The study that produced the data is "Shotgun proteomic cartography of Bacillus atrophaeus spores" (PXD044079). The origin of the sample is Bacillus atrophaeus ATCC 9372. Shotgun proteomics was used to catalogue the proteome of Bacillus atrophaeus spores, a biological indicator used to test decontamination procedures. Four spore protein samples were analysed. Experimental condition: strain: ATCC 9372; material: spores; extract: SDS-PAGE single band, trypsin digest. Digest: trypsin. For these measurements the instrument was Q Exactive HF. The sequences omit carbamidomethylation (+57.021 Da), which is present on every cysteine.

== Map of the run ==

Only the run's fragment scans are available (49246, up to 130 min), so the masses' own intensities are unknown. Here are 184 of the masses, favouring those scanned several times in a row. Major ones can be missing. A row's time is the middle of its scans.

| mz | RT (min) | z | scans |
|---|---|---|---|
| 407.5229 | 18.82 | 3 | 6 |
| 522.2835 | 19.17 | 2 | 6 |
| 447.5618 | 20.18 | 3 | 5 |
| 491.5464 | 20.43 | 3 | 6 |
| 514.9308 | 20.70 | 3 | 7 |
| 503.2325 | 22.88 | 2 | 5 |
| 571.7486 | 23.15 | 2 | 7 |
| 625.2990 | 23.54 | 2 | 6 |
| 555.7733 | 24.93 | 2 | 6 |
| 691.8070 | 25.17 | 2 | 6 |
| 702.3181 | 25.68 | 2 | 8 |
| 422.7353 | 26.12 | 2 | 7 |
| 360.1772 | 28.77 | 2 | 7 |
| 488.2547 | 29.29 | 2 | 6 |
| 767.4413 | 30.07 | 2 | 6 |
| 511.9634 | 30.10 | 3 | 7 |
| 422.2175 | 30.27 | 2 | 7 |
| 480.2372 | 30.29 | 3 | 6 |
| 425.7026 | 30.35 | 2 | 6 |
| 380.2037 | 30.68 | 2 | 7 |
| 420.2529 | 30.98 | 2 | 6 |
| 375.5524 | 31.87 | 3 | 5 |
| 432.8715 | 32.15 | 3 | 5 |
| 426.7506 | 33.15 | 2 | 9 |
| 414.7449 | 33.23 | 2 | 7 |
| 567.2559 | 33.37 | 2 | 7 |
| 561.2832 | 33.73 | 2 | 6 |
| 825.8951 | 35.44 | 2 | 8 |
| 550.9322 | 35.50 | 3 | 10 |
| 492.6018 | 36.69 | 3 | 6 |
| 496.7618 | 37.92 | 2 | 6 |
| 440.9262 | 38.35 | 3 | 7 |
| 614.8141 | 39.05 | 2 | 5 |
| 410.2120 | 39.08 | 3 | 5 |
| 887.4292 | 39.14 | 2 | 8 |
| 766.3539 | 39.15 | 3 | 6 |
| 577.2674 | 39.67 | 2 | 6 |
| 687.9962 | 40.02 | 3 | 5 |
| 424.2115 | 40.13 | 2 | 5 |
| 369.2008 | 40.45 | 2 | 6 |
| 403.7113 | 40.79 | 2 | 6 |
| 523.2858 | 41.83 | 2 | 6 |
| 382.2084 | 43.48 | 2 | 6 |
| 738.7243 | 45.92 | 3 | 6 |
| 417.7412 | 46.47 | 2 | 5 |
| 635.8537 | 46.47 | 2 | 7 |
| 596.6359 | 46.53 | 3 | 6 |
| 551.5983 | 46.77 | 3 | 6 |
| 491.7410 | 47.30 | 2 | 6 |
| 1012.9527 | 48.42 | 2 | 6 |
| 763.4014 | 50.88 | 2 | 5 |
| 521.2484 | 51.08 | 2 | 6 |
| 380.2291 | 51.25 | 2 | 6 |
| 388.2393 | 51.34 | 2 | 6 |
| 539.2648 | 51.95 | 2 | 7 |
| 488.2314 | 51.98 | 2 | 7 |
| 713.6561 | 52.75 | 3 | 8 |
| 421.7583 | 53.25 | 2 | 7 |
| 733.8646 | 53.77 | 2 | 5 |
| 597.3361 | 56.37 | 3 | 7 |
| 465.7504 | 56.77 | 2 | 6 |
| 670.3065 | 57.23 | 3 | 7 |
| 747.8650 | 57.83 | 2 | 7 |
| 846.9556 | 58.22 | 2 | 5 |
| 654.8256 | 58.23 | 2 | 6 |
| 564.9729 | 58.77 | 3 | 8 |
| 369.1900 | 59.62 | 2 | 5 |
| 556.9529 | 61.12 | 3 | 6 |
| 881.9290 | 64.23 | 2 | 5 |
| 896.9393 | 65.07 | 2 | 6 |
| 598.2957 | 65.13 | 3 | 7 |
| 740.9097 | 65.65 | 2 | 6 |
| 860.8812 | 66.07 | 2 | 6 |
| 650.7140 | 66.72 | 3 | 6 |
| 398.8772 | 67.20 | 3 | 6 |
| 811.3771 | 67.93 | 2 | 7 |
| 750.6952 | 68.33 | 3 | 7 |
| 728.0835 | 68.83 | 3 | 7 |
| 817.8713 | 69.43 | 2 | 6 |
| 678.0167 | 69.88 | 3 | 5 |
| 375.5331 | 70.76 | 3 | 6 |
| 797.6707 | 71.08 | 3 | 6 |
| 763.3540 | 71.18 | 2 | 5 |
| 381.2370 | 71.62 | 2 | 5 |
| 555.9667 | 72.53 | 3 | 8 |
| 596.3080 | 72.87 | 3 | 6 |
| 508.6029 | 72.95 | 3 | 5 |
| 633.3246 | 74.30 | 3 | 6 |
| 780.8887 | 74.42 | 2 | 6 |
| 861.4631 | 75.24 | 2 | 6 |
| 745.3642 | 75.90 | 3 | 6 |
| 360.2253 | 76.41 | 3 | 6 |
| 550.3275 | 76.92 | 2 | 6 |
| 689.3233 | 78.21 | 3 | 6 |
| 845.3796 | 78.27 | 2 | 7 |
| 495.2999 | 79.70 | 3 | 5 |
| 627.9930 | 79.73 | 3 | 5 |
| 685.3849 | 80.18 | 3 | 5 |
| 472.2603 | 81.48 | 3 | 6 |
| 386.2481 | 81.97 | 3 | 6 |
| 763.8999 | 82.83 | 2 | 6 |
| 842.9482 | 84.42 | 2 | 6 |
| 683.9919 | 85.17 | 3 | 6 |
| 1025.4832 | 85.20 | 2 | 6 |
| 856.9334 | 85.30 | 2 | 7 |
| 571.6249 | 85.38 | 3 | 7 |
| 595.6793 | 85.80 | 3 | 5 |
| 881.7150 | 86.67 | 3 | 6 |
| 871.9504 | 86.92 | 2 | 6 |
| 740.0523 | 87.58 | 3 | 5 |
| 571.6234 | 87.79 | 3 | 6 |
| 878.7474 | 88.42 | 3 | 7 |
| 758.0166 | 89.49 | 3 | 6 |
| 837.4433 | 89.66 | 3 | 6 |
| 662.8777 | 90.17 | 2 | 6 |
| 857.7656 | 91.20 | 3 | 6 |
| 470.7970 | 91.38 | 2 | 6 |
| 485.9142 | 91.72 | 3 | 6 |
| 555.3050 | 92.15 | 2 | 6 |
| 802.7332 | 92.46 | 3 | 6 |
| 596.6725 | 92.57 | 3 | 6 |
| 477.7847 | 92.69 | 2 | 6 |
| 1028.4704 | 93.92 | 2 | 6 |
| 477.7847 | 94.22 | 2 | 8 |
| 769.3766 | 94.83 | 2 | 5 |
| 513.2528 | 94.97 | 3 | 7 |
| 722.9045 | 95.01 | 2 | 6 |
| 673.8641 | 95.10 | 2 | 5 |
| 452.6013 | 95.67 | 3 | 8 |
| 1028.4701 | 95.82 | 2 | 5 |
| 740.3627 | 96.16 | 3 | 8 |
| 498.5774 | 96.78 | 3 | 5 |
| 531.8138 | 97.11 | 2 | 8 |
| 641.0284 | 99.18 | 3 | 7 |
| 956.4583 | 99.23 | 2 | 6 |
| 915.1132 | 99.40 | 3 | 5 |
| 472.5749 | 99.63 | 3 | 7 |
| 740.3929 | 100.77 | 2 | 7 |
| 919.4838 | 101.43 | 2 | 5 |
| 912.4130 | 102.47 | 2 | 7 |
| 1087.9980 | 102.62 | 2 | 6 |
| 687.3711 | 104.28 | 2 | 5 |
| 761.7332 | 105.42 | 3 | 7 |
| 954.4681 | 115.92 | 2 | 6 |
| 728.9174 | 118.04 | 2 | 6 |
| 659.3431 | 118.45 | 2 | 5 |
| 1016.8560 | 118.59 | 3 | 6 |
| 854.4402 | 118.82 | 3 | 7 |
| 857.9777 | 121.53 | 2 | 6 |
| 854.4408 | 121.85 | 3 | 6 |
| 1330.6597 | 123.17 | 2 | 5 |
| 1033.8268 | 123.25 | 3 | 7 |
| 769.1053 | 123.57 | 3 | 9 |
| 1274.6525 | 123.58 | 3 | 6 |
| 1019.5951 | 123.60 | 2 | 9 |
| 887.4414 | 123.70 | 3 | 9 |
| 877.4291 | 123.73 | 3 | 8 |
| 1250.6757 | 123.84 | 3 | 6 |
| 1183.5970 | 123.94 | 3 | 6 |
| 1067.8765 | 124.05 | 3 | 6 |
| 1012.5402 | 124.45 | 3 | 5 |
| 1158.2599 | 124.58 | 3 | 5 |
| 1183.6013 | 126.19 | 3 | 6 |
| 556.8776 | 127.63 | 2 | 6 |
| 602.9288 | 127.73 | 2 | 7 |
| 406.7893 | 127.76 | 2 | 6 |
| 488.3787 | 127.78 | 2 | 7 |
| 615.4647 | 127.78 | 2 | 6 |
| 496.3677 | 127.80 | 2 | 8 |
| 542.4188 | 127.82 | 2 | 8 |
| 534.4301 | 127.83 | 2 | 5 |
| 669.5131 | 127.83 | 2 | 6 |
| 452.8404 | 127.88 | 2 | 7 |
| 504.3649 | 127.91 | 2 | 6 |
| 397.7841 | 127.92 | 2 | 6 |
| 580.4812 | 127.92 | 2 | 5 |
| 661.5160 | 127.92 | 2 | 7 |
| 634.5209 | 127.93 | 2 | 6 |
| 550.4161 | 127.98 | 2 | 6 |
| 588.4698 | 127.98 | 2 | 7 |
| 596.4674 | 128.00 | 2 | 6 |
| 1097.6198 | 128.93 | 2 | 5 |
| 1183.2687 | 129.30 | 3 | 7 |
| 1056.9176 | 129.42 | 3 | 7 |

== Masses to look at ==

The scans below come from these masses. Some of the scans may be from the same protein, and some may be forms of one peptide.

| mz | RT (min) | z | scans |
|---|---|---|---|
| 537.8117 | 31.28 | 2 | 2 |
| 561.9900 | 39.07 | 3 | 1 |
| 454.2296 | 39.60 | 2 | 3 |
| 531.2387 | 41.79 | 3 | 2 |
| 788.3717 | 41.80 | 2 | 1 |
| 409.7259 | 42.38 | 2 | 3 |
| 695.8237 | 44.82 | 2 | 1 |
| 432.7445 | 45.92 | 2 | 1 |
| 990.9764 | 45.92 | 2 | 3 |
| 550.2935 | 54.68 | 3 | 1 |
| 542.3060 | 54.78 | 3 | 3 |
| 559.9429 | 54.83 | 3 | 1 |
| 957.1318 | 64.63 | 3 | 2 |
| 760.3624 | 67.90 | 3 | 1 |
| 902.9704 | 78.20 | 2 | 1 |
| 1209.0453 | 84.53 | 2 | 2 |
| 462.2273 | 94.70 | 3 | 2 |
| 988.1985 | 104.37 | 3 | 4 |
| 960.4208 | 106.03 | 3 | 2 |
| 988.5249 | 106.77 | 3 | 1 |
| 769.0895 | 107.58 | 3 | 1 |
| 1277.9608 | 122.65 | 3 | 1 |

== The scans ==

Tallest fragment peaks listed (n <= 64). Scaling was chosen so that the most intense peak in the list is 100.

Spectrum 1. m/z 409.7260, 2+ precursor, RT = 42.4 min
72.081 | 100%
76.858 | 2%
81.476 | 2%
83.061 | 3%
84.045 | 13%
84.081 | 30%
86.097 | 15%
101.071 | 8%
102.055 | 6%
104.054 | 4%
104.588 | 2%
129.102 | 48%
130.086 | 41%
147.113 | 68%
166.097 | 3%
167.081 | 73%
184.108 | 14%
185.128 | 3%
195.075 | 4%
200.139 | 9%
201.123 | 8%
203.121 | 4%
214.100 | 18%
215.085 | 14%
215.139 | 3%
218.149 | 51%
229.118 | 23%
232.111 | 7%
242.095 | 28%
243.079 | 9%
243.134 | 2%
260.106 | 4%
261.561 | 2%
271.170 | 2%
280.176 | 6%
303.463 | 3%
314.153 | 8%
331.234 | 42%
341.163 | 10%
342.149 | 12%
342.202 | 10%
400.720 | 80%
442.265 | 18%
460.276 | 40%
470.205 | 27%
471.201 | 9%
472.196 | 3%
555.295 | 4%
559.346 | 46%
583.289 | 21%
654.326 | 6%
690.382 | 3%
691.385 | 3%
Top candidate: QMVELAK
How sure: confident, 99%
Other possibilities: nothing close
Protein: 1-pyrroline-5-carboxylate dehydrogenase (rocA, A0ABM5M4L2)
Ion assignments: 72.081 [Imm-V], 84.045 [Imm-E-H2O], 84.081 [Imm-K-NH3], 86.097 [Imm-L/I], 101.071 [a1], 102.055 [Imm-E], 104.054 [Imm-M], 129.102 [y1-H2O], 130.086 [y1-NH3], 147.113 [y1], 185.128 [internal-LA], 200.139 [y2-H2O], 201.123 [y2-NH3], 215.139 [internal-EL-CO], 218.149 [y2], 229.118 [internal-VE], 232.111 [a2], 242.095 [b2-H2O], 243.079 [b2-NH3], 243.134 [internal-EL], 260.106 [b2], 271.170 [y5-H2O(2+)], 280.176 [y5(2+)], 331.234 [y3], 341.163 [b3-H2O], 342.149 [b3-NH3], 342.202 [internal-VEL], 400.720 [parent-H2O(2+)], 442.265 [y4-H2O], 460.276 [y4], 470.205 [b4-H2O], 559.346 [y5], 583.289 [b5-H2O], 654.326 [b6-H2O], 690.382 [y6]

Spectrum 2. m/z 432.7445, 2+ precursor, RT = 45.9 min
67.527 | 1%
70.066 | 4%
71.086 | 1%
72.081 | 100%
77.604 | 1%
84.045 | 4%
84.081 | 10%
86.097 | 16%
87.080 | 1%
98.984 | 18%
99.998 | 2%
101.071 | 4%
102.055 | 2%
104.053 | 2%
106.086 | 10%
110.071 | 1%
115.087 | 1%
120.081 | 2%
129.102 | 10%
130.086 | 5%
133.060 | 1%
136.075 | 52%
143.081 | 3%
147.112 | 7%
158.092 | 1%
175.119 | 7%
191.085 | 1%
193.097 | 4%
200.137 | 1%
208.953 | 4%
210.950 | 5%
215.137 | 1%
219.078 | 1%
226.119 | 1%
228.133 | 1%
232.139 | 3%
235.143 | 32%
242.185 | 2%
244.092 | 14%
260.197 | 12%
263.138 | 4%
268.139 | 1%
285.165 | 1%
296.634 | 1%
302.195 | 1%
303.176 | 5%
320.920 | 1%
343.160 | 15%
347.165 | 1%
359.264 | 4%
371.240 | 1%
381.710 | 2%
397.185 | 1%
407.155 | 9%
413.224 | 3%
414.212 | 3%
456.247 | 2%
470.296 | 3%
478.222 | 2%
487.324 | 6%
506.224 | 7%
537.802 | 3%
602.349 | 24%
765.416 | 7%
Top candidate: VYDQVLK
How sure: confident, 99%
Other possibilities: nothing close
Protein: 1-pyrroline-5-carboxylate dehydrogenase (rocA, A0ABM5M4L2)
Ion assignments: 72.081 [Imm-V], 84.045 [Imm-Q-NH3], 84.081 [Imm-K-NH3], 86.097 [Imm-L/I], 101.071 [Imm-Q], 129.102 [y1-H2O], 130.086 [y1-NH3], 136.075 [Imm-Y], 147.112 [y1], 200.137 [internal-QV-CO], 228.133 [internal-QV], 235.143 [a2], 242.185 [y2-H2O], 244.092 [internal-DQ], 260.197 [y2], 263.138 [b2], 343.160 [internal-DQV], 359.264 [y3], 407.155 [internal-YDQ], 456.247 [internal-DQVL], 470.296 [y4-NH3], 487.324 [y4], 506.224 [b4], 602.349 [y5], 765.416 [y6]

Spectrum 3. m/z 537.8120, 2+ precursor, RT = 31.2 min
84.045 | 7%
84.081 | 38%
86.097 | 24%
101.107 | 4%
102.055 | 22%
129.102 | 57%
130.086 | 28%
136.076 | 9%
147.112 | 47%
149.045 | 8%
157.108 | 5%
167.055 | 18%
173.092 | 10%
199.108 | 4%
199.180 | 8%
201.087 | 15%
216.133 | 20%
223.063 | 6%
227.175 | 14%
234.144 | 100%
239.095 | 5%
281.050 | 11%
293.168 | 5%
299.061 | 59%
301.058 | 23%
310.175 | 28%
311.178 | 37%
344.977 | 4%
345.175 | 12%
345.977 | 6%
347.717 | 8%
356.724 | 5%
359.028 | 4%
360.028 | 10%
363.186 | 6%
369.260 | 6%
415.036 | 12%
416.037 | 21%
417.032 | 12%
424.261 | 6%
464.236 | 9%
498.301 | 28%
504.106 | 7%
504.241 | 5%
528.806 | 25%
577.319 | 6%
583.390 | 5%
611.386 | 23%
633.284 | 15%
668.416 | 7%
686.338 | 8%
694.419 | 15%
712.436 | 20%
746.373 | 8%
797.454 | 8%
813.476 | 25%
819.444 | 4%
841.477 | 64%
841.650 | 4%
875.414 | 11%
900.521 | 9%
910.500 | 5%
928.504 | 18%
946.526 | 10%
Top candidate: RVIEITESK
How sure: confident, 99%
Other possibilities: nothing close
Protein: 1-pyrroline-5-carboxylate dehydrogenase (rocA, A0ABM5M4L2)
Ion assignments: 84.045 [Imm-E-H2O], 84.081 [Imm-K-NH3], 86.097 [Imm-L/I], 101.107 [Imm-K], 102.055 [Imm-E], 129.102 [y1-H2O], 130.086 [y1-NH3], 147.112 [y1], 216.133 [y2-H2O], 234.144 [y2], 345.175 [y3-H2O], 347.717 [b6-H2O(2+)], 356.724 [b6(2+)], 363.186 [y3], 369.260 [b3], 464.236 [y4], 498.301 [b4], 528.806 [parent-H2O(2+)], 577.319 [y5], 583.390 [a5], 611.386 [b5], 694.419 [b6-H2O], 712.436 [b6], 813.476 [a7], 819.444 [y7], 841.477 [b7], 910.500 [b8-H2O], 928.504 [b8]

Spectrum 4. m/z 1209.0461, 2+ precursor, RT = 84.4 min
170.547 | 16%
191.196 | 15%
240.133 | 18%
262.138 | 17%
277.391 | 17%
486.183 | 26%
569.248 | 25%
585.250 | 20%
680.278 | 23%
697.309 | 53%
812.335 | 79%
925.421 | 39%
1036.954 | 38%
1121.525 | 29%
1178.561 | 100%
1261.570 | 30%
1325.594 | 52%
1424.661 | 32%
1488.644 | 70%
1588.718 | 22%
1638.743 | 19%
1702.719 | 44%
Top candidate: VSASPDSADVYM[+15.9949]GPVIDQGSYDK
How sure: probable, 90%
Other possibilities: nothing close
Protein: 1-pyrroline-5-carboxylate dehydrogenase (rocA, A0ABM5M4L2)
Ion assignments: 240.133 [b3-H2O], 262.138 [y2], 486.183 [internal-PDSAD], 569.248 [y5], 585.250 [internal-PDSADV], 680.278 [y6-NH3], 697.309 [y6], 812.335 [y7], 925.421 [y8], 1036.954 [y19(2+)], 1121.525 [y10], 1178.561 [y11], 1325.594 [y12], 1424.661 [y13-CH4SO], 1488.644 [y13], 1638.743 [y15-CH4SO]

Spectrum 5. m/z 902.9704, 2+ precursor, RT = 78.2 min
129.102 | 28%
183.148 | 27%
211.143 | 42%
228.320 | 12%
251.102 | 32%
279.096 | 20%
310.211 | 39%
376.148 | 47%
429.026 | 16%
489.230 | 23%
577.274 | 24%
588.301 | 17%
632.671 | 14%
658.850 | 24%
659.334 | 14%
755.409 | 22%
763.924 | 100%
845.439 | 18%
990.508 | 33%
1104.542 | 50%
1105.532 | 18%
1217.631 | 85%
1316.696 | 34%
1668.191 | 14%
Top candidate: DYPLVINGEKVETEAK
How sure: probable, 90%
Other possibilities: nothing close
Protein: 1-pyrroline-5-carboxylate dehydrogenase (rocA, A0ABM5M4L2)
Ion assignments: 129.102 [y1-H2O], 183.148 [internal-PL-CO], 211.143 [internal-PL], 251.102 [a2], 279.096 [b2], 310.211 [internal-PLV], 376.148 [b3], 489.230 [b4], 577.274 [y5], 588.301 [b5], 658.850 [y12(2+)], 755.409 [y14-NH3(2+)], 763.924 [y14(2+)], 845.439 [y15(2+)], 990.508 [y9], 1104.542 [y10], 1217.631 [y11], 1316.696 [y12]

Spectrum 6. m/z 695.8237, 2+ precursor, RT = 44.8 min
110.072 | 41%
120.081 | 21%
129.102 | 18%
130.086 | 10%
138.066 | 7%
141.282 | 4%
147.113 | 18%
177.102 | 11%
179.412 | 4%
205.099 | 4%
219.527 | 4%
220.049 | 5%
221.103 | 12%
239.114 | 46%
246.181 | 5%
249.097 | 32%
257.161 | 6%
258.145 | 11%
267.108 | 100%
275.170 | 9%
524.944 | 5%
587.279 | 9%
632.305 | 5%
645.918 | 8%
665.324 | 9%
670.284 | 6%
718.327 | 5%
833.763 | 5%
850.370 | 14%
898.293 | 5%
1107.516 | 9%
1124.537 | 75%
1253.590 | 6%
Top candidate: HEPFTNFQDQK
How sure: confident, 99%
Other possibilities: nothing close
Protein: 1-pyrroline-5-carboxylate dehydrogenase (rocA, A0ABM5M4L2)
Ion assignments: 110.072 [Imm-H], 120.081 [Imm-F], 129.102 [y1-H2O], 130.086 [y1-NH3], 147.113 [y1], 239.114 [a2], 249.097 [b2-H2O], 257.161 [y2-H2O], 258.145 [y2-NH3], 267.108 [b2], 275.170 [y2], 665.324 [y5], 1107.516 [y9-NH3], 1124.537 [y9], 1253.590 [y10]

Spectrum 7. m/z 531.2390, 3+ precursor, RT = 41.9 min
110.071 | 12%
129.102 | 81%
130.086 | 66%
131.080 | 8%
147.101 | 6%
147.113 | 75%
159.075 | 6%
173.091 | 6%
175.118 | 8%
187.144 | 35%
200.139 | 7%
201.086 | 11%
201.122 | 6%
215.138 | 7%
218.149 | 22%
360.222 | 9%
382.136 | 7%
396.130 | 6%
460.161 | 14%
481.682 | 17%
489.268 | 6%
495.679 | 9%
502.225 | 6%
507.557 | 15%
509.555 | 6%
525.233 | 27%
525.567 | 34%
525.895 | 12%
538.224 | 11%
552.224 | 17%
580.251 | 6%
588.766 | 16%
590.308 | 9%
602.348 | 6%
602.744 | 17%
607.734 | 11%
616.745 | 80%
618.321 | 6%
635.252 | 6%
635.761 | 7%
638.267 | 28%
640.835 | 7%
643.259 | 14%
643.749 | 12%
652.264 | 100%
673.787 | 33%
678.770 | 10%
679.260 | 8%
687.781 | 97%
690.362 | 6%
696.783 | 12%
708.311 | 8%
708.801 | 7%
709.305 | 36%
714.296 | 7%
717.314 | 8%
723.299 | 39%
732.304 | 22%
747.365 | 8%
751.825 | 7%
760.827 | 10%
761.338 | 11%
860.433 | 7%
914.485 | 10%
Top candidate: ASQEHAEQAIEAAAK plus a calcium ion in place of two protons (+37.947 Da), site not determined
How sure: probable, 90%
Other possibilities: nothing close
Protein: 1-pyrroline-5-carboxylate dehydrogenase (rocA, A0ABM5M4L2)
Ion assignments: 110.071 [Imm-H], 129.102 [y1-H2O], 130.086 [y1-NH3], 131.080 [a2], 147.113 [y1], 159.075 [b2], 173.091 [internal-EA-CO], 200.139 [y2-H2O], 201.086 [internal-EA], 201.122 [y2-NH3], 218.149 [y2], 360.222 [y4], 396.130 [b7(2+)], 460.161 [b8(2+)], 489.268 [y5], 495.679 [b9(2+)], 507.557 [y14(3+)], 525.233 [parent-H2O(3+)], 525.567 [parent-NH3(3+)], 552.224 [b10(2+)], 580.251 [y11-NH3(2+)], 588.766 [y11(2+)], 602.348 [y6], 607.734 [b11-H2O(2+)], 616.745 [b11(2+)], 643.259 [b12-H2O(2+)], 643.749 [b12-NH3(2+)], 652.264 [b12(2+)], 678.770 [b13-H2O(2+)], 679.260 [b13-NH3(2+)], 687.781 [b13(2+)], 708.311 [y13-H2O(2+)], 708.801 [y13-NH3(2+)], 714.296 [b14-H2O(2+)], 717.314 [y13(2+)], 723.299 [b14(2+)], 751.825 [y14-H2O(2+)], 760.827 [y14(2+)]

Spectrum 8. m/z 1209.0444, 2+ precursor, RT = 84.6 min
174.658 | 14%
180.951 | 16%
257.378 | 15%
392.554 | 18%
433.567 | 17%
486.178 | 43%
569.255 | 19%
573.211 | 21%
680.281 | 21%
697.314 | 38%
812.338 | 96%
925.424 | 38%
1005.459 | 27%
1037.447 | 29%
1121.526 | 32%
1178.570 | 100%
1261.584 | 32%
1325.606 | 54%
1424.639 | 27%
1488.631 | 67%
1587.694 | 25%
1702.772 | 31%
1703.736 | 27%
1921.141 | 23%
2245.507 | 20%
Same precursor as scan 4 and at about the same time. Recurring here: that scan's y5, y6, y7, y8, y10, y11 and y12.
Top candidate: VSASPDSADVYM[+15.9949]GPVIDQGSYDK
How sure: probable, 90%
Other possibilities: nothing close
Protein: 1-pyrroline-5-carboxylate dehydrogenase (rocA, A0ABM5M4L2)
Ion assignments: 569.255 [y5], 680.281 [y6-NH3], 697.314 [y6], 812.338 [y7], 925.424 [y8], 1121.526 [y10], 1178.570 [y11], 1325.606 [y12], 1702.772 [y15]

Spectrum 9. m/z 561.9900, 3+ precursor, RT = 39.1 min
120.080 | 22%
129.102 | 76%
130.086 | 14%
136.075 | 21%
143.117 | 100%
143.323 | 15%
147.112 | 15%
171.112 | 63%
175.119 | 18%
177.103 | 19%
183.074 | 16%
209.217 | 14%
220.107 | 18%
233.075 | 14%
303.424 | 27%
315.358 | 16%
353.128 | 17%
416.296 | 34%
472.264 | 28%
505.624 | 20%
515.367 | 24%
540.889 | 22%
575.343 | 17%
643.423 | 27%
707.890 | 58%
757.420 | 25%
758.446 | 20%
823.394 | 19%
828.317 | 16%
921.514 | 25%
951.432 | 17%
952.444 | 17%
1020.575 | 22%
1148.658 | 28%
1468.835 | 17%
Top candidate: AVVHEKVYDQVLKR
How sure: confident, 99%
Other possibilities: nothing close
Protein: 1-pyrroline-5-carboxylate dehydrogenase (rocA, A0ABM5M4L2)
Ion assignments: 136.075 [Imm-Y], 143.117 [a2], 171.112 [b2], 175.119 [y1], 416.296 [y3], 472.264 [y11(3+)], 515.367 [y4], 643.423 [y5], 707.890 [y11(2+)], 757.420 [y12(2+)], 758.446 [y6], 921.514 [y7], 1020.575 [y8], 1148.658 [y9]

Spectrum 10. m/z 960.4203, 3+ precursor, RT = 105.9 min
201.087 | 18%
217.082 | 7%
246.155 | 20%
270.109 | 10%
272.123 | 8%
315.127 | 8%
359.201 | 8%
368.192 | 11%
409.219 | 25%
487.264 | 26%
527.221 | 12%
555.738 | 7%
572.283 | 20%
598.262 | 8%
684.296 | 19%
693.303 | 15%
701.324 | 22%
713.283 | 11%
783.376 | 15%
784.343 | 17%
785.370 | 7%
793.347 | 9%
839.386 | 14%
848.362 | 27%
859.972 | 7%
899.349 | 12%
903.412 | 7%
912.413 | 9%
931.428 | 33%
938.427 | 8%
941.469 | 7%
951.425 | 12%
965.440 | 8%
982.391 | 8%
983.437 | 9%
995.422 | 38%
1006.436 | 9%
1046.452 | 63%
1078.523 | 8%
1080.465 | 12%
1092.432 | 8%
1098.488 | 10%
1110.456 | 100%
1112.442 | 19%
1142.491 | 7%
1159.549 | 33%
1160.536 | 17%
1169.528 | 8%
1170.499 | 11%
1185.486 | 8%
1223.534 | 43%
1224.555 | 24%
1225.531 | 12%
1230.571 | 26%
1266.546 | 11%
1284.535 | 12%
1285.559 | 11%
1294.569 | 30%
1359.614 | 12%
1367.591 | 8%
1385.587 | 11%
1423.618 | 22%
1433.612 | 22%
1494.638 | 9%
Top candidate: EAGKPWNEADADTAEAIDFM[+15.9949]EYYAR
How sure: confident, 99%
Other possibilities: nothing close
Protein: 1-pyrroline-5-carboxylate dehydrogenase (rocA, A0ABM5M4L2)
Ion assignments: 201.087 [b2], 217.082 [internal-DT], 246.155 [y2], 272.123 [internal-AEA], 315.127 [internal-NEA], 368.192 [b4-H2O], 409.219 [y3], 527.221 [internal-PWNE], 555.738 [y8(2+)], 572.283 [y4], 598.262 [internal-PWNEA], 684.296 [y5-NH3], 693.303 [b13(2+)], 701.324 [y5], 713.283 [internal-PWNEAD], 783.376 [b7], 784.343 [b15-H2O(2+)], 793.347 [b15(2+)], 848.362 [y6], 912.413 [b8], 931.428 [y7-CH4SO], 965.440 [b9-H2O], 995.422 [y7], 1046.452 [y8-CH4SO], 1080.465 [b10-H2O], 1092.432 [y8-H2O], 1098.488 [b10], 1110.456 [y8], 1169.528 [b11], 1223.534 [y9], 1230.571 [y10-CH4SO], 1266.546 [b12-H2O], 1284.535 [b12], 1294.569 [y10], 1359.614 [y11-CH4SO], 1367.591 [b13-H2O], 1385.587 [b13], 1423.618 [y11], 1494.638 [y12]

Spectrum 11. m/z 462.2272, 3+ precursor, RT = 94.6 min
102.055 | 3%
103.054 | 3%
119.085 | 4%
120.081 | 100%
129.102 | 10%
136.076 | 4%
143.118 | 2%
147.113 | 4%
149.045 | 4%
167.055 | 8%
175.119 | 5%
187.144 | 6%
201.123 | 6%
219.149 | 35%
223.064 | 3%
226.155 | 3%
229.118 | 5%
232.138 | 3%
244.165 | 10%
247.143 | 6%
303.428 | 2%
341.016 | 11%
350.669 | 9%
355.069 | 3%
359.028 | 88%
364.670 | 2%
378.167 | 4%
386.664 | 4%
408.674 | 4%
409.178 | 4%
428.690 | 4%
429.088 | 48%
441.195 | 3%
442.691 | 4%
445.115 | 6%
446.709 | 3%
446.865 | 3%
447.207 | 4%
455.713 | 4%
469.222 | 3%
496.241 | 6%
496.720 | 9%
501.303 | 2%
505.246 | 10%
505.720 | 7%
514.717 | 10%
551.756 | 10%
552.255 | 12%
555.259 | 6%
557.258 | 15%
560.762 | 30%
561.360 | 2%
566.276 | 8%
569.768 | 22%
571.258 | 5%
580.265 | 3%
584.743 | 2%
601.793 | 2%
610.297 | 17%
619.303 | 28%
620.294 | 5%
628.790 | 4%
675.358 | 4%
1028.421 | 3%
Top candidate: FVEVLEESGLPK and a calcium ion in place of two protons (+37.947 Da), position not fixed by the fragments
How sure: probable, 90%
Other possibilities: nothing close
Protein: 1-pyrroline-5-carboxylate dehydrogenase (rocA, A0ABM5M4L2)
Ion assignments: 102.055 [Imm-E], 120.081 [Imm-F], 129.102 [y1-H2O], 147.113 [y1], 201.123 [internal-VE-CO], 219.149 [a2], 226.155 [y2-H2O], 229.118 [internal-VE], 244.165 [y2], 247.143 [b2], 446.709 [y8-H2O(2+)], 455.713 [y8(2+)], 496.241 [y9-H2O(2+)], 501.303 [y5], 505.246 [y9(2+)], 560.762 [y10-H2O(2+)], 569.768 [y10(2+)], 610.297 [y11-H2O(2+)], 619.303 [y11(2+)], 1028.421 [b9]

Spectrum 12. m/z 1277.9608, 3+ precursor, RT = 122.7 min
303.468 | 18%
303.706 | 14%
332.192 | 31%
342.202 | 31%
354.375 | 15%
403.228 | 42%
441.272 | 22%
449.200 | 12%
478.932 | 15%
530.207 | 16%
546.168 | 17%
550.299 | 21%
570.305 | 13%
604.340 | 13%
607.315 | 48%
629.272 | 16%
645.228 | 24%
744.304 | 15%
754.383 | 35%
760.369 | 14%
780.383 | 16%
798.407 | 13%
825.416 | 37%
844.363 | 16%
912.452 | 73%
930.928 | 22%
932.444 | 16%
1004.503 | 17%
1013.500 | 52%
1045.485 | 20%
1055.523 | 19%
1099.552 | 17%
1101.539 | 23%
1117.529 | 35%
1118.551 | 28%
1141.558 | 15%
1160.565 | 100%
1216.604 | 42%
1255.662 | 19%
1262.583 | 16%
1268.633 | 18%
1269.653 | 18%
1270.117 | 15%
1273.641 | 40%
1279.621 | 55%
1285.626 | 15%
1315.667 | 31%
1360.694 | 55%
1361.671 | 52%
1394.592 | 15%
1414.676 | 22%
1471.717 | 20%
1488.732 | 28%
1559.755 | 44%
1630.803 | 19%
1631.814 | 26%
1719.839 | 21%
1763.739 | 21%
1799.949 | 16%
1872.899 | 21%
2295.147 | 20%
Top candidate: VIAEM[+15.9949]GGKDTVVVDEDADVELAAQSIFTSAFGFAGQK
How sure: probable, 90%
Other possibilities: nothing close
Protein: 1-pyrroline-5-carboxylate dehydrogenase (rocA, A0ABM5M4L2)
Ion assignments: 332.192 [y3], 342.202 [internal-VEL], 403.228 [y4], 550.299 [y5], 607.315 [y6], 754.383 [y7], 780.383 [b15(2+)], 825.416 [y8], 912.452 [y9], 930.928 [b18(2+)], 1013.500 [y10], 1099.552 [b11-H2O], 1101.539 [b21(2+)], 1117.529 [b11], 1160.565 [y11], 1216.604 [b12], 1255.662 [y12-H2O], 1273.641 [y12], 1315.667 [b13], 1360.694 [y13], 1471.717 [y14-NH3], 1488.732 [y14], 1559.755 [b15], 1630.803 [y16], 1631.814 [y16 isotope]

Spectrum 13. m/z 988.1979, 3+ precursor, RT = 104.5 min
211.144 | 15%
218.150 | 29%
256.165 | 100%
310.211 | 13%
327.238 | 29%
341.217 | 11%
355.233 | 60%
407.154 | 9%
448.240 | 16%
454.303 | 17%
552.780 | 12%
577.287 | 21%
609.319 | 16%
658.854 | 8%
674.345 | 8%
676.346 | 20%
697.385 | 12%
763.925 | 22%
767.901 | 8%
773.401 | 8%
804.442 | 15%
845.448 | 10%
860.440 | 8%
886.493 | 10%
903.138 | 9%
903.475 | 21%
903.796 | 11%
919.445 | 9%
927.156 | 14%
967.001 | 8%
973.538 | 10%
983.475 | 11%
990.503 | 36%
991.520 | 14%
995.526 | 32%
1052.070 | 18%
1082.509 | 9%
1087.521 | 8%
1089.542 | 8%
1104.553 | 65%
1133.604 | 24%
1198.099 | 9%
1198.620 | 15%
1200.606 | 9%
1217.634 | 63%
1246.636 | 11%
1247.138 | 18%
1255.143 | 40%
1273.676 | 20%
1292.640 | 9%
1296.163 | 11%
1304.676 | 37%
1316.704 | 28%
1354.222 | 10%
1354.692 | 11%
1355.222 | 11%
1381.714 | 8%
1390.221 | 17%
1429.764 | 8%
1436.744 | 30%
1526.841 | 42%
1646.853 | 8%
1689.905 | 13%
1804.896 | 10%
Compared with scan 5, the neutral mass is about 1157.65 Da heavier. Shared peaks include that scan's y5, y9, y10, y11, y12, y12(2+), y14(2+) and y15(2+). Moved by the same mass: that scan's b2 to 1436.744 (b13 here), b4 to 1646.853 (b15 here).
Top candidate: ALAVVNEYLGKDYPLVINGEKVETEAK
How sure: confident, 99%
Other possibilities: nothing close
Protein: 1-pyrroline-5-carboxylate dehydrogenase (rocA, A0ABM5M4L2)
Ion assignments: 211.144 [internal-PL], 218.150 [y2], 256.165 [b3], 310.211 [internal-PLV], 327.238 [a4], 355.233 [b4], 407.154 [internal-NEY], 448.240 [y4], 454.303 [b5], 552.780 [y10(2+)], 577.287 [y5], 609.319 [y11(2+)], 658.854 [y12(2+)], 676.346 [y6], 697.385 [b7], 763.925 [y14(2+)], 804.442 [y7], 845.448 [y15(2+)], 860.440 [b8], 903.138 [y24(3+)], 903.475 [y24(3+) isotope], 967.001 [y17(2+)], 973.538 [b9], 990.503 [y9], 995.526 [y18(2+)], 1052.070 [y19(2+)], 1087.521 [y10-NH3], 1104.553 [y10], 1133.604 [y20(2+)], 1200.606 [y11-NH3], 1217.634 [y11], 1246.636 [y22-NH3(2+)], 1247.138 [y22-NH3(2+) isotope], 1255.143 [y22(2+)], 1273.676 [b12], 1296.163 [y23-NH3(2+)], 1304.676 [y23(2+)], 1316.704 [y12], 1354.222 [y24(2+)], 1436.744 [b13], 1526.841 [y14], 1646.853 [b15], 1689.905 [y15]

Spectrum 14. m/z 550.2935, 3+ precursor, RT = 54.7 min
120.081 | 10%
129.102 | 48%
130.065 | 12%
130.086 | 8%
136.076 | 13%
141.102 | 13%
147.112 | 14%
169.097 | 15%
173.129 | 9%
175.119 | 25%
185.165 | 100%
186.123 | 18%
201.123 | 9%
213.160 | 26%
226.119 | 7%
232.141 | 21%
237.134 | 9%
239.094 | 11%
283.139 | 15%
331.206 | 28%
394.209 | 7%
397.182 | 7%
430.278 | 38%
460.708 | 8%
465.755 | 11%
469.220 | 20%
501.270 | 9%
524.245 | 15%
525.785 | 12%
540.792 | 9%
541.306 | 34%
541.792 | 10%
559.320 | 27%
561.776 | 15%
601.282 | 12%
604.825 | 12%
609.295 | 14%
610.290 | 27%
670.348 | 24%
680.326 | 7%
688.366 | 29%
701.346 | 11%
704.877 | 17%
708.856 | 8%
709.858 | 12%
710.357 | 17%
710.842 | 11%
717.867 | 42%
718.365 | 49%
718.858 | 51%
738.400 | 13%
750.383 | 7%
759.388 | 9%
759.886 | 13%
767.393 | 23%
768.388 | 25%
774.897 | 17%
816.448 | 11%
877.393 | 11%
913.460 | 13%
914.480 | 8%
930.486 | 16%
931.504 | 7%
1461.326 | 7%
Top candidate: not identified

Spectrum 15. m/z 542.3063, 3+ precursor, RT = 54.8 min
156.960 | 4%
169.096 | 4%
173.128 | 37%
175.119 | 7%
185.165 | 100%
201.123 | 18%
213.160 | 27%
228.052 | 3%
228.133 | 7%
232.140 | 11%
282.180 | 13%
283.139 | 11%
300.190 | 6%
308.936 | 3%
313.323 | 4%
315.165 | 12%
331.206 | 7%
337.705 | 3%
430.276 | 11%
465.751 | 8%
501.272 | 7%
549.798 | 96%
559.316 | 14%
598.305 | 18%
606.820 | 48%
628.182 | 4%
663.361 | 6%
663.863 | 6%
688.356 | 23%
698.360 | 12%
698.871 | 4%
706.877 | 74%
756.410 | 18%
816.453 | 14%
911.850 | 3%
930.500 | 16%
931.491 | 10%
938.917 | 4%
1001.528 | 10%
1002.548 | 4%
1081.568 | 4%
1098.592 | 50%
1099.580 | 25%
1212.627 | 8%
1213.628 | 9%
Top candidate: IVSINPANKEEVVGR
How sure: confident, 99%
Other possibilities: nothing close
Protein: 1-pyrroline-5-carboxylate dehydrogenase (rocA, A0ABM5M4L2)
Ion assignments: 169.096 [internal-PA], 173.128 [internal-SI-CO], 175.119 [y1], 185.165 [a2], 201.123 [internal-SI], 213.160 [b2], 228.133 [internal-IN], 232.140 [y2], 282.180 [b3-H2O], 283.139 [internal-NPA], 300.190 [b3], 315.165 [internal-SIN], 331.206 [y3], 430.276 [y4], 465.751 [y8(2+)], 501.272 [y9(2+)], 549.798 [y10(2+)], 559.316 [y5], 598.305 [y11-NH3(2+)], 606.820 [y11(2+)], 663.361 [y12(2+)], 663.863 [y12(2+) isotope], 688.356 [y6], 698.360 [y13-NH3(2+)], 706.877 [y13(2+)], 756.410 [y14(2+)], 816.453 [y7], 930.500 [y8], 1001.528 [y9], 1081.568 [y10-NH3], 1098.592 [y10], 1212.627 [y11], 1213.628 [y11 isotope]

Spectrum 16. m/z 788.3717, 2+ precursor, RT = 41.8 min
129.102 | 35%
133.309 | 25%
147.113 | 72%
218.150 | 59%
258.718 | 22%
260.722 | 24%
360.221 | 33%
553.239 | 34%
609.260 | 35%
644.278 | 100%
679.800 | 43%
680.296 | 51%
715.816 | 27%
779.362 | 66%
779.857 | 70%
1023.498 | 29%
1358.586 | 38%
Top candidate: ASQEHAEQAIEAAAK + a sodium ion in place of a proton (+21.982 Da) (site open)
How sure: possible, 40%
Other possibilities: nothing close
Protein: 1-pyrroline-5-carboxylate dehydrogenase (rocA, A0ABM5M4L2), if the peptide is right
Ion assignments: 129.102 [y1-H2O], 147.113 [y1], 218.150 [y2], 360.221 [y4], 553.239 [b5], 644.278 [b12(2+)], 679.800 [b13(2+)], 680.296 [b13(2+) isotope], 779.362 [parent-H2O(2+)], 779.857 [parent-NH3(2+)], 1023.498 [y10], 1358.586 [b13]

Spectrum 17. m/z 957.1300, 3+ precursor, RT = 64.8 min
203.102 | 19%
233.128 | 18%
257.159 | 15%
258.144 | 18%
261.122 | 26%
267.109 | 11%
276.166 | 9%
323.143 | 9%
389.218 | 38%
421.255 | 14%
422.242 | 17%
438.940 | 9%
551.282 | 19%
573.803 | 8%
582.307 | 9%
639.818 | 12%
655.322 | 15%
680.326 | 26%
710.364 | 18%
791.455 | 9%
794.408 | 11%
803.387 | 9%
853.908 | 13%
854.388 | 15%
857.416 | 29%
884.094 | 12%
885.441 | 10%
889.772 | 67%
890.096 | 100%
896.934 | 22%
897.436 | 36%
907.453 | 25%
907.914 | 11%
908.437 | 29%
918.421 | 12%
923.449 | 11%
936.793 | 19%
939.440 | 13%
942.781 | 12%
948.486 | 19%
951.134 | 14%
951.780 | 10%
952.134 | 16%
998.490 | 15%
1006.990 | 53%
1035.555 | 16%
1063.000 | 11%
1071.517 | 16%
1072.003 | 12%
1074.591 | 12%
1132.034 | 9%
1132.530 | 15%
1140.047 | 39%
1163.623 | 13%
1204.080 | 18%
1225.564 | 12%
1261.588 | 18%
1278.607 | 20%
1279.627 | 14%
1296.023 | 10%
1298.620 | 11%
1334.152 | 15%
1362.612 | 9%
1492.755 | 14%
Top candidate: TTPYKHEPFTNFQDQKNIEEFQK
How sure: confident, 99%
Other possibilities: nothing close
Protein: 1-pyrroline-5-carboxylate dehydrogenase (rocA, A0ABM5M4L2)
Ion assignments: 203.102 [b2], 257.159 [y2-H2O], 258.144 [y2-NH3], 389.218 [internal-PYK], 422.242 [y3], 551.282 [y4], 573.803 [y9-NH3(2+)], 582.307 [y9(2+)], 639.818 [y10(2+)], 655.322 [internal-PYKHE], 680.326 [y5], 710.364 [b6-H2O], 853.908 [b14(2+)], 857.416 [b7], 889.772 [y21(3+)], 907.453 [y7], 923.449 [y22(3+)], 951.134 [parent-H2O(3+)], 998.490 [y16-NH3(2+)], 1006.990 [y16(2+)], 1035.555 [y8], 1063.000 [y17-NH3(2+)], 1071.517 [y17(2+)], 1140.047 [y18(2+)], 1163.623 [y9], 1204.080 [y19(2+)], 1261.588 [y10-NH3], 1298.620 [b11-H2O], 1334.152 [y21(2+)]

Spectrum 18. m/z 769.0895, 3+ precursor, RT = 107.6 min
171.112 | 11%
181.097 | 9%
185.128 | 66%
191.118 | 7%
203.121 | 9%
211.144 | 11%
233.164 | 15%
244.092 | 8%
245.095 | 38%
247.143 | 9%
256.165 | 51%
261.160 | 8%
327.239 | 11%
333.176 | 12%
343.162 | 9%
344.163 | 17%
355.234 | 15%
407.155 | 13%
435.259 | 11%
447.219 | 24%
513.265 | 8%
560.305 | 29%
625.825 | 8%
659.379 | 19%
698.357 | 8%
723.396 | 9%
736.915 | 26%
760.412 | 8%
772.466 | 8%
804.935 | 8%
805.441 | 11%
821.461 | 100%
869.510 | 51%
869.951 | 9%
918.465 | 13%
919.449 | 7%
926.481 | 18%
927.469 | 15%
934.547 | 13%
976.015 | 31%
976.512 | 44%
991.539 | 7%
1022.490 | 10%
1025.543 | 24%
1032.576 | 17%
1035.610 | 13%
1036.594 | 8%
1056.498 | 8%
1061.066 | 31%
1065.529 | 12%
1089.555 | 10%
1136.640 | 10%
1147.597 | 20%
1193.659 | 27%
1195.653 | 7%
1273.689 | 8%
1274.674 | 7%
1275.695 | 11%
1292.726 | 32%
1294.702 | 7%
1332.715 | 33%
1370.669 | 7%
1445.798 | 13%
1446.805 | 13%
Against scan 13, this peptide measures about 657.33 Da lighter. The peaks in common include scan 13's b3, b4 and b12. Moved by the same mass: scan 13's y9 to 333.176 (y3 here), y10 to 447.219 (y4 here), y11 to 560.305 (y5 here), y12 to 659.379 (y6 here), y14 to 869.510 (y8 here).
Top candidate: ALAVVNEYLGKDYPLVINGEK
How sure: confident, 99%
Other possibilities: nothing close
Protein: 1-pyrroline-5-carboxylate dehydrogenase (rocA, A0ABM5M4L2)
Ion assignments: 171.112 [internal-AV], 185.128 [b2], 211.144 [internal-PL], 244.092 [internal-NE], 256.165 [b3], 327.239 [a4], 333.176 [y3], 343.162 [internal-VNE], 355.234 [b4], 407.155 [internal-NEY], 435.259 [y8(2+)], 447.219 [y4], 560.305 [y5], 659.379 [y6], 723.396 [y13(2+)], 772.466 [y7], 804.935 [y14(2+)], 805.441 [y14(2+) isotope], 869.510 [y8], 926.481 [y16(2+)], 976.015 [y17(2+)], 976.512 [y17(2+) isotope], 1025.543 [y18(2+)], 1032.576 [y9], 1061.066 [y19(2+)], 1147.597 [y10], 1273.689 [b12], 1275.695 [y11], 1332.715 [y12], 1445.798 [y13], 1446.805 [y13 isotope]

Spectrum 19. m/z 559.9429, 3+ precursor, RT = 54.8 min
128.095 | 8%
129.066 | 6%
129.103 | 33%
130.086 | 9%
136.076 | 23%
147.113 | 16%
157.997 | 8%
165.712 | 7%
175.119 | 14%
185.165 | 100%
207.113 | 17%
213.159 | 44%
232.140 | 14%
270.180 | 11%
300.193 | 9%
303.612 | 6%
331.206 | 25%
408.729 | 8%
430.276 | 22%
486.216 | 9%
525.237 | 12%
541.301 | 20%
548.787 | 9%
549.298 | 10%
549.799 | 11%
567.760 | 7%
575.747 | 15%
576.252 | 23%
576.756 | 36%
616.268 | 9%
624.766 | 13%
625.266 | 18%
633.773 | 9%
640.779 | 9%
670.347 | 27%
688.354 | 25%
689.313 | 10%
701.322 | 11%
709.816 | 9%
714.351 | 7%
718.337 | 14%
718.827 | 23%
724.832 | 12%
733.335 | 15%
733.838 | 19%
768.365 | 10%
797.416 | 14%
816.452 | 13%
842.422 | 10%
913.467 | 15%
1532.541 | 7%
Top candidate: unidentified

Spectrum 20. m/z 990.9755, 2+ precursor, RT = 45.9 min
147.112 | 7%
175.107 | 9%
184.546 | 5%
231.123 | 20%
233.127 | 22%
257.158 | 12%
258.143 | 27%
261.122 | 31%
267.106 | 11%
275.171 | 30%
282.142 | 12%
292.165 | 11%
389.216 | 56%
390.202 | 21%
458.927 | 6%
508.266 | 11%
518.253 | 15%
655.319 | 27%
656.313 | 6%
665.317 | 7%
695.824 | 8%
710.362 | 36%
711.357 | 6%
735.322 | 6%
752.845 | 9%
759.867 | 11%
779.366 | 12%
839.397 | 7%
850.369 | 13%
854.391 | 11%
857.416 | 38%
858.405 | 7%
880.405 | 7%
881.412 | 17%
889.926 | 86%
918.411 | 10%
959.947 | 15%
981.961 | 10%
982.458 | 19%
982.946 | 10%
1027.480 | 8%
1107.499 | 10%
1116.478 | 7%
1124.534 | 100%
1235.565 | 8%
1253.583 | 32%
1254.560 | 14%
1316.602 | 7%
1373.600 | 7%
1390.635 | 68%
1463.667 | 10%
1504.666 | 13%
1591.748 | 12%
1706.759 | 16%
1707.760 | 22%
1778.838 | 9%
Relative to scan 6, the neutral mass is about 590.30 Da heavier. The peaks in common include that scan's y1, y2, y5, y9 and y10. Moved by the same mass: scan 6's b2 to 857.416 (b7 here).
Top candidate: TTPYKHEPFTNFQDQK
How sure: confident, 99%
Other possibilities: nothing close
Protein: 1-pyrroline-5-carboxylate dehydrogenase (rocA, A0ABM5M4L2)
Ion assignments: 147.112 [y1], 175.107 [a2], 233.127 [internal-PY-CO], 257.158 [y2-H2O], 258.143 [y2-NH3], 261.122 [internal-PY], 267.106 [internal-HE], 275.171 [y2], 282.142 [b3-H2O], 292.165 [internal-YK], 389.216 [internal-PYK], 390.202 [y3], 518.253 [y4], 655.319 [internal-PYKHE], 665.317 [y5], 695.824 [y11(2+)], 710.362 [b6-H2O], 711.357 [b6-NH3], 759.867 [y12(2+)], 779.366 [y6], 839.397 [b7-H2O], 857.416 [b7], 880.405 [y7], 881.412 [y14-NH3(2+)], 889.926 [y14(2+)], 981.961 [parent-H2O(2+)], 982.458 [parent-NH3(2+)], 1027.480 [y8], 1107.499 [y9-NH3], 1124.534 [y9], 1235.565 [y10-H2O], 1253.583 [y10], 1316.602 [b11], 1373.600 [y11-NH3], 1390.635 [y11], 1463.667 [b12], 1591.748 [b13], 1706.759 [b14], 1707.760 [b14 isotope], 1778.838 [y14]

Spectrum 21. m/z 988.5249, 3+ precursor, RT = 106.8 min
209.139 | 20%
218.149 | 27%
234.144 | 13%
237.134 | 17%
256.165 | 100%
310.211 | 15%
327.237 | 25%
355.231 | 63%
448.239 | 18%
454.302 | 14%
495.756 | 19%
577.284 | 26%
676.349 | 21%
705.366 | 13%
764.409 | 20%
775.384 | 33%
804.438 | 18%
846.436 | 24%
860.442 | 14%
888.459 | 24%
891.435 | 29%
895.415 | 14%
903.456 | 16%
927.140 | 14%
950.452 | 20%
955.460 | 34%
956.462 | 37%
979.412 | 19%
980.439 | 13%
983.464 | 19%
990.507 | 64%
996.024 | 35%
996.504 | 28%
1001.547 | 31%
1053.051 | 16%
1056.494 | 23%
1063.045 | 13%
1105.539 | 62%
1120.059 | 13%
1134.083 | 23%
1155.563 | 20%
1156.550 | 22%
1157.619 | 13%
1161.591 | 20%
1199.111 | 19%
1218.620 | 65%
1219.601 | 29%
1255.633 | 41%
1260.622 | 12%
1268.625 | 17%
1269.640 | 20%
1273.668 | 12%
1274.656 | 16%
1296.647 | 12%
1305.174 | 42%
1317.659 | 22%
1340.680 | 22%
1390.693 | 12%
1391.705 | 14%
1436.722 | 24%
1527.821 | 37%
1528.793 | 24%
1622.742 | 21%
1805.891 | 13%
Relative to scan 13, the neutral mass is about 0.98 Da heavier. Recurring here: scan 13's b12, b13, y2, y4, y5, y6, y7 and y9. Shifted by that mass, divided by the ion's charge: that scan's y10 to 1105.539, y11 to 1218.620, y14 to 1527.821, y14(2+) to 764.409, y18(2+) to 996.024.
Top candidate: ALAVVNEYLGKDYPLVIN[+0.9840]GEKVETEAK
How sure: confident, 99%
Other possibilities: nothing close
Protein: 1-pyrroline-5-carboxylate dehydrogenase (rocA, A0ABM5M4L2)
Ion assignments: 218.149 [y2], 256.165 [b3], 310.211 [internal-PLV], 327.237 [a4], 355.231 [b4], 448.239 [y4], 454.302 [b5], 495.756 [y9(2+)], 577.284 [y5], 676.349 [y6], 764.409 [y14(2+)], 804.438 [y7], 860.442 [b8], 903.456 [y16(2+)], 990.507 [y9], 996.024 [y18(2+)], 1105.539 [y10], 1134.083 [y20(2+)], 1218.620 [y11], 1255.633 [y22(2+)], 1273.668 [b12], 1296.647 [y23-NH3(2+)], 1305.174 [y23(2+)], 1436.722 [b13], 1527.821 [y14], 1805.891 [y16]

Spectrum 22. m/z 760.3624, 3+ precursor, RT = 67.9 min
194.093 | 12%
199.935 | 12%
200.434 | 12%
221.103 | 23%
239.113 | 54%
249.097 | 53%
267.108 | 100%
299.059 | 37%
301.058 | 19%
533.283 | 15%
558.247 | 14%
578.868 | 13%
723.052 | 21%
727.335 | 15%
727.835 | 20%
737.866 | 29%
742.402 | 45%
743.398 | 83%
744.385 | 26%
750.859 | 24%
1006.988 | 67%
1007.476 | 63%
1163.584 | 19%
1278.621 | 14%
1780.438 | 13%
Top candidate: HEPFTNFQDQKNIEEFQK
How sure: possible, 60%
Other possibilities: nothing close
Protein: 1-pyrroline-5-carboxylate dehydrogenase (rocA, A0ABM5M4L2), if the peptide is right
Ion assignments: 239.113 [a2], 249.097 [b2-H2O], 267.108 [b2], 1006.988 [y16(2+)], 1163.584 [y9], 1278.621 [y10]

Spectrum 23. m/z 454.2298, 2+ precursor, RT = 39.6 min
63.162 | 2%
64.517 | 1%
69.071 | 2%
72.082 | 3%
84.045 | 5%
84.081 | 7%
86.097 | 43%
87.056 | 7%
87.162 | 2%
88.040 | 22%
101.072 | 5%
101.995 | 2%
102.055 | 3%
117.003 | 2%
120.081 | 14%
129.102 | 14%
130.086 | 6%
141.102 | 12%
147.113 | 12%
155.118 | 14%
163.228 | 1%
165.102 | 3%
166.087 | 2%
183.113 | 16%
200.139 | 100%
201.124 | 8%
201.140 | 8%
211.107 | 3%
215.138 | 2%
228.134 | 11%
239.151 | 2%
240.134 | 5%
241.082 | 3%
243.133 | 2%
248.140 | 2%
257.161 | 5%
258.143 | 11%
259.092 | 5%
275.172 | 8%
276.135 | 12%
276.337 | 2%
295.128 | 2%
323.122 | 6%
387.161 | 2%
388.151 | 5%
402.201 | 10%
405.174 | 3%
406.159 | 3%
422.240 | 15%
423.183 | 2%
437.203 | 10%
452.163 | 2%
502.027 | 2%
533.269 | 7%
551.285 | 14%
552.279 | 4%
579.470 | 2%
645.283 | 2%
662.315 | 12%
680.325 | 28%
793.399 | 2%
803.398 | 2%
Relative to scan 17, this peptide measures about 1961.92 Da lighter. Shared peaks include scan 17's y3, y4 and y5.
Top candidate: NIEEFQK
How sure: confident, 99%
Other possibilities: nothing close
Protein: 1-pyrroline-5-carboxylate dehydrogenase (rocA, A0ABM5M4L2)
Ion assignments: 84.045 [Imm-E-H2O], 84.081 [Imm-K-NH3], 86.097 [Imm-L/I], 87.056 [a1], 101.072 [Imm-Q], 102.055 [Imm-E], 120.081 [Imm-F], 129.102 [y1-H2O], 130.086 [y1-NH3], 147.113 [y1], 200.139 [a2], 201.140 [a2 isotope], 211.107 [b2-NH3], 215.138 [internal-IE-CO], 228.134 [b2], 241.082 [internal-EE-H2O], 243.133 [internal-IE], 248.140 [internal-FQ-CO], 257.161 [y2-H2O], 258.143 [y2-NH3], 259.092 [internal-EE], 275.172 [y2], 276.135 [internal-FQ], 388.151 [internal-EEF-H2O], 405.174 [internal-EFQ], 406.159 [internal-EEF], 422.240 [y3], 533.269 [y4-H2O], 551.285 [y4], 662.315 [y5-H2O], 680.325 [y5]

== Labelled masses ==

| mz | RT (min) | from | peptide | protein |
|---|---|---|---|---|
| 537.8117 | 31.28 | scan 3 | RVIEITESK | rocA |
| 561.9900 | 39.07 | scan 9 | AVVHEKVYDQVLKR | rocA |
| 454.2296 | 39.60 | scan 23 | NIEEFQK | rocA |
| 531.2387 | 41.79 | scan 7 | ASQEHAEQAIEAAAK plus a calcium ion in place of two protons (+37.947 Da), site not determined | rocA |
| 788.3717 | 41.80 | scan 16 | ASQEHAEQAIEAAAK, carrying a sodium ion in place of a proton (+21.982 Da) at an undetermined site (only a guess) | rocA, if the peptide is right |
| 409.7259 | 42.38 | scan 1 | QMVELAK | rocA |
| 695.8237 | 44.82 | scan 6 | HEPFTNFQDQK | rocA |
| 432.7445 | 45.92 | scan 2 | VYDQVLK | rocA |
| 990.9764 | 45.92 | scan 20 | TTPYKHEPFTNFQDQK | rocA |
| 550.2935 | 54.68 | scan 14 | unknown | - |
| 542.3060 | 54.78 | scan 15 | IVSINPANKEEVVGR | rocA |
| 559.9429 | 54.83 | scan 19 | unknown | - |
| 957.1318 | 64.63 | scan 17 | TTPYKHEPFTNFQDQKNIEEFQK | rocA |
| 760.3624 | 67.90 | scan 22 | HEPFTNFQDQKNIEEFQK (uncertain) | rocA, if the peptide is right |
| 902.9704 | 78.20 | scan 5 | DYPLVINGEKVETEAK | rocA |
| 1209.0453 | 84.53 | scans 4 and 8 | VSASPDSADVYM[+15.9949]GPVIDQGSYDK | rocA |
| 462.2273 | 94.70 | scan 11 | FVEVLEESGLPK + a calcium ion in place of two protons (+37.947 Da) (site open) | rocA |
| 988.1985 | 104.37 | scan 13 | ALAVVNEYLGKDYPLVINGEKVETEAK | rocA |
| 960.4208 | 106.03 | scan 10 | EAGKPWNEADADTAEAIDFM[+15.9949]EYYAR | rocA |
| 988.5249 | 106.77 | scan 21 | ALAVVNEYLGKDYPLVIN[+0.9840]GEKVETEAK | rocA |
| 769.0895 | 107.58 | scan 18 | ALAVVNEYLGKDYPLVINGEK | rocA |
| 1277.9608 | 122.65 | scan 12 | VIAEM[+15.9949]GGKDTVVVDEDADVELAAQSIFTSAFGFAGQK | rocA |

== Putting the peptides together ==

- Scans 1, 2, 3, 4, 5, 6, 7, 8, 9, 10, 11, 12, 13, 15, 17, 18, 20, 21 and 23: 17 peptides of 1-pyrroline-5-carboxylate dehydrogenase (rocA, A0ABM5M4L2). These scans cover residues 2-66, 70-84, 122-153, 217-228, 283-319 and 326-370 of its 515 residues. Scans 16 and 22 may belong here too.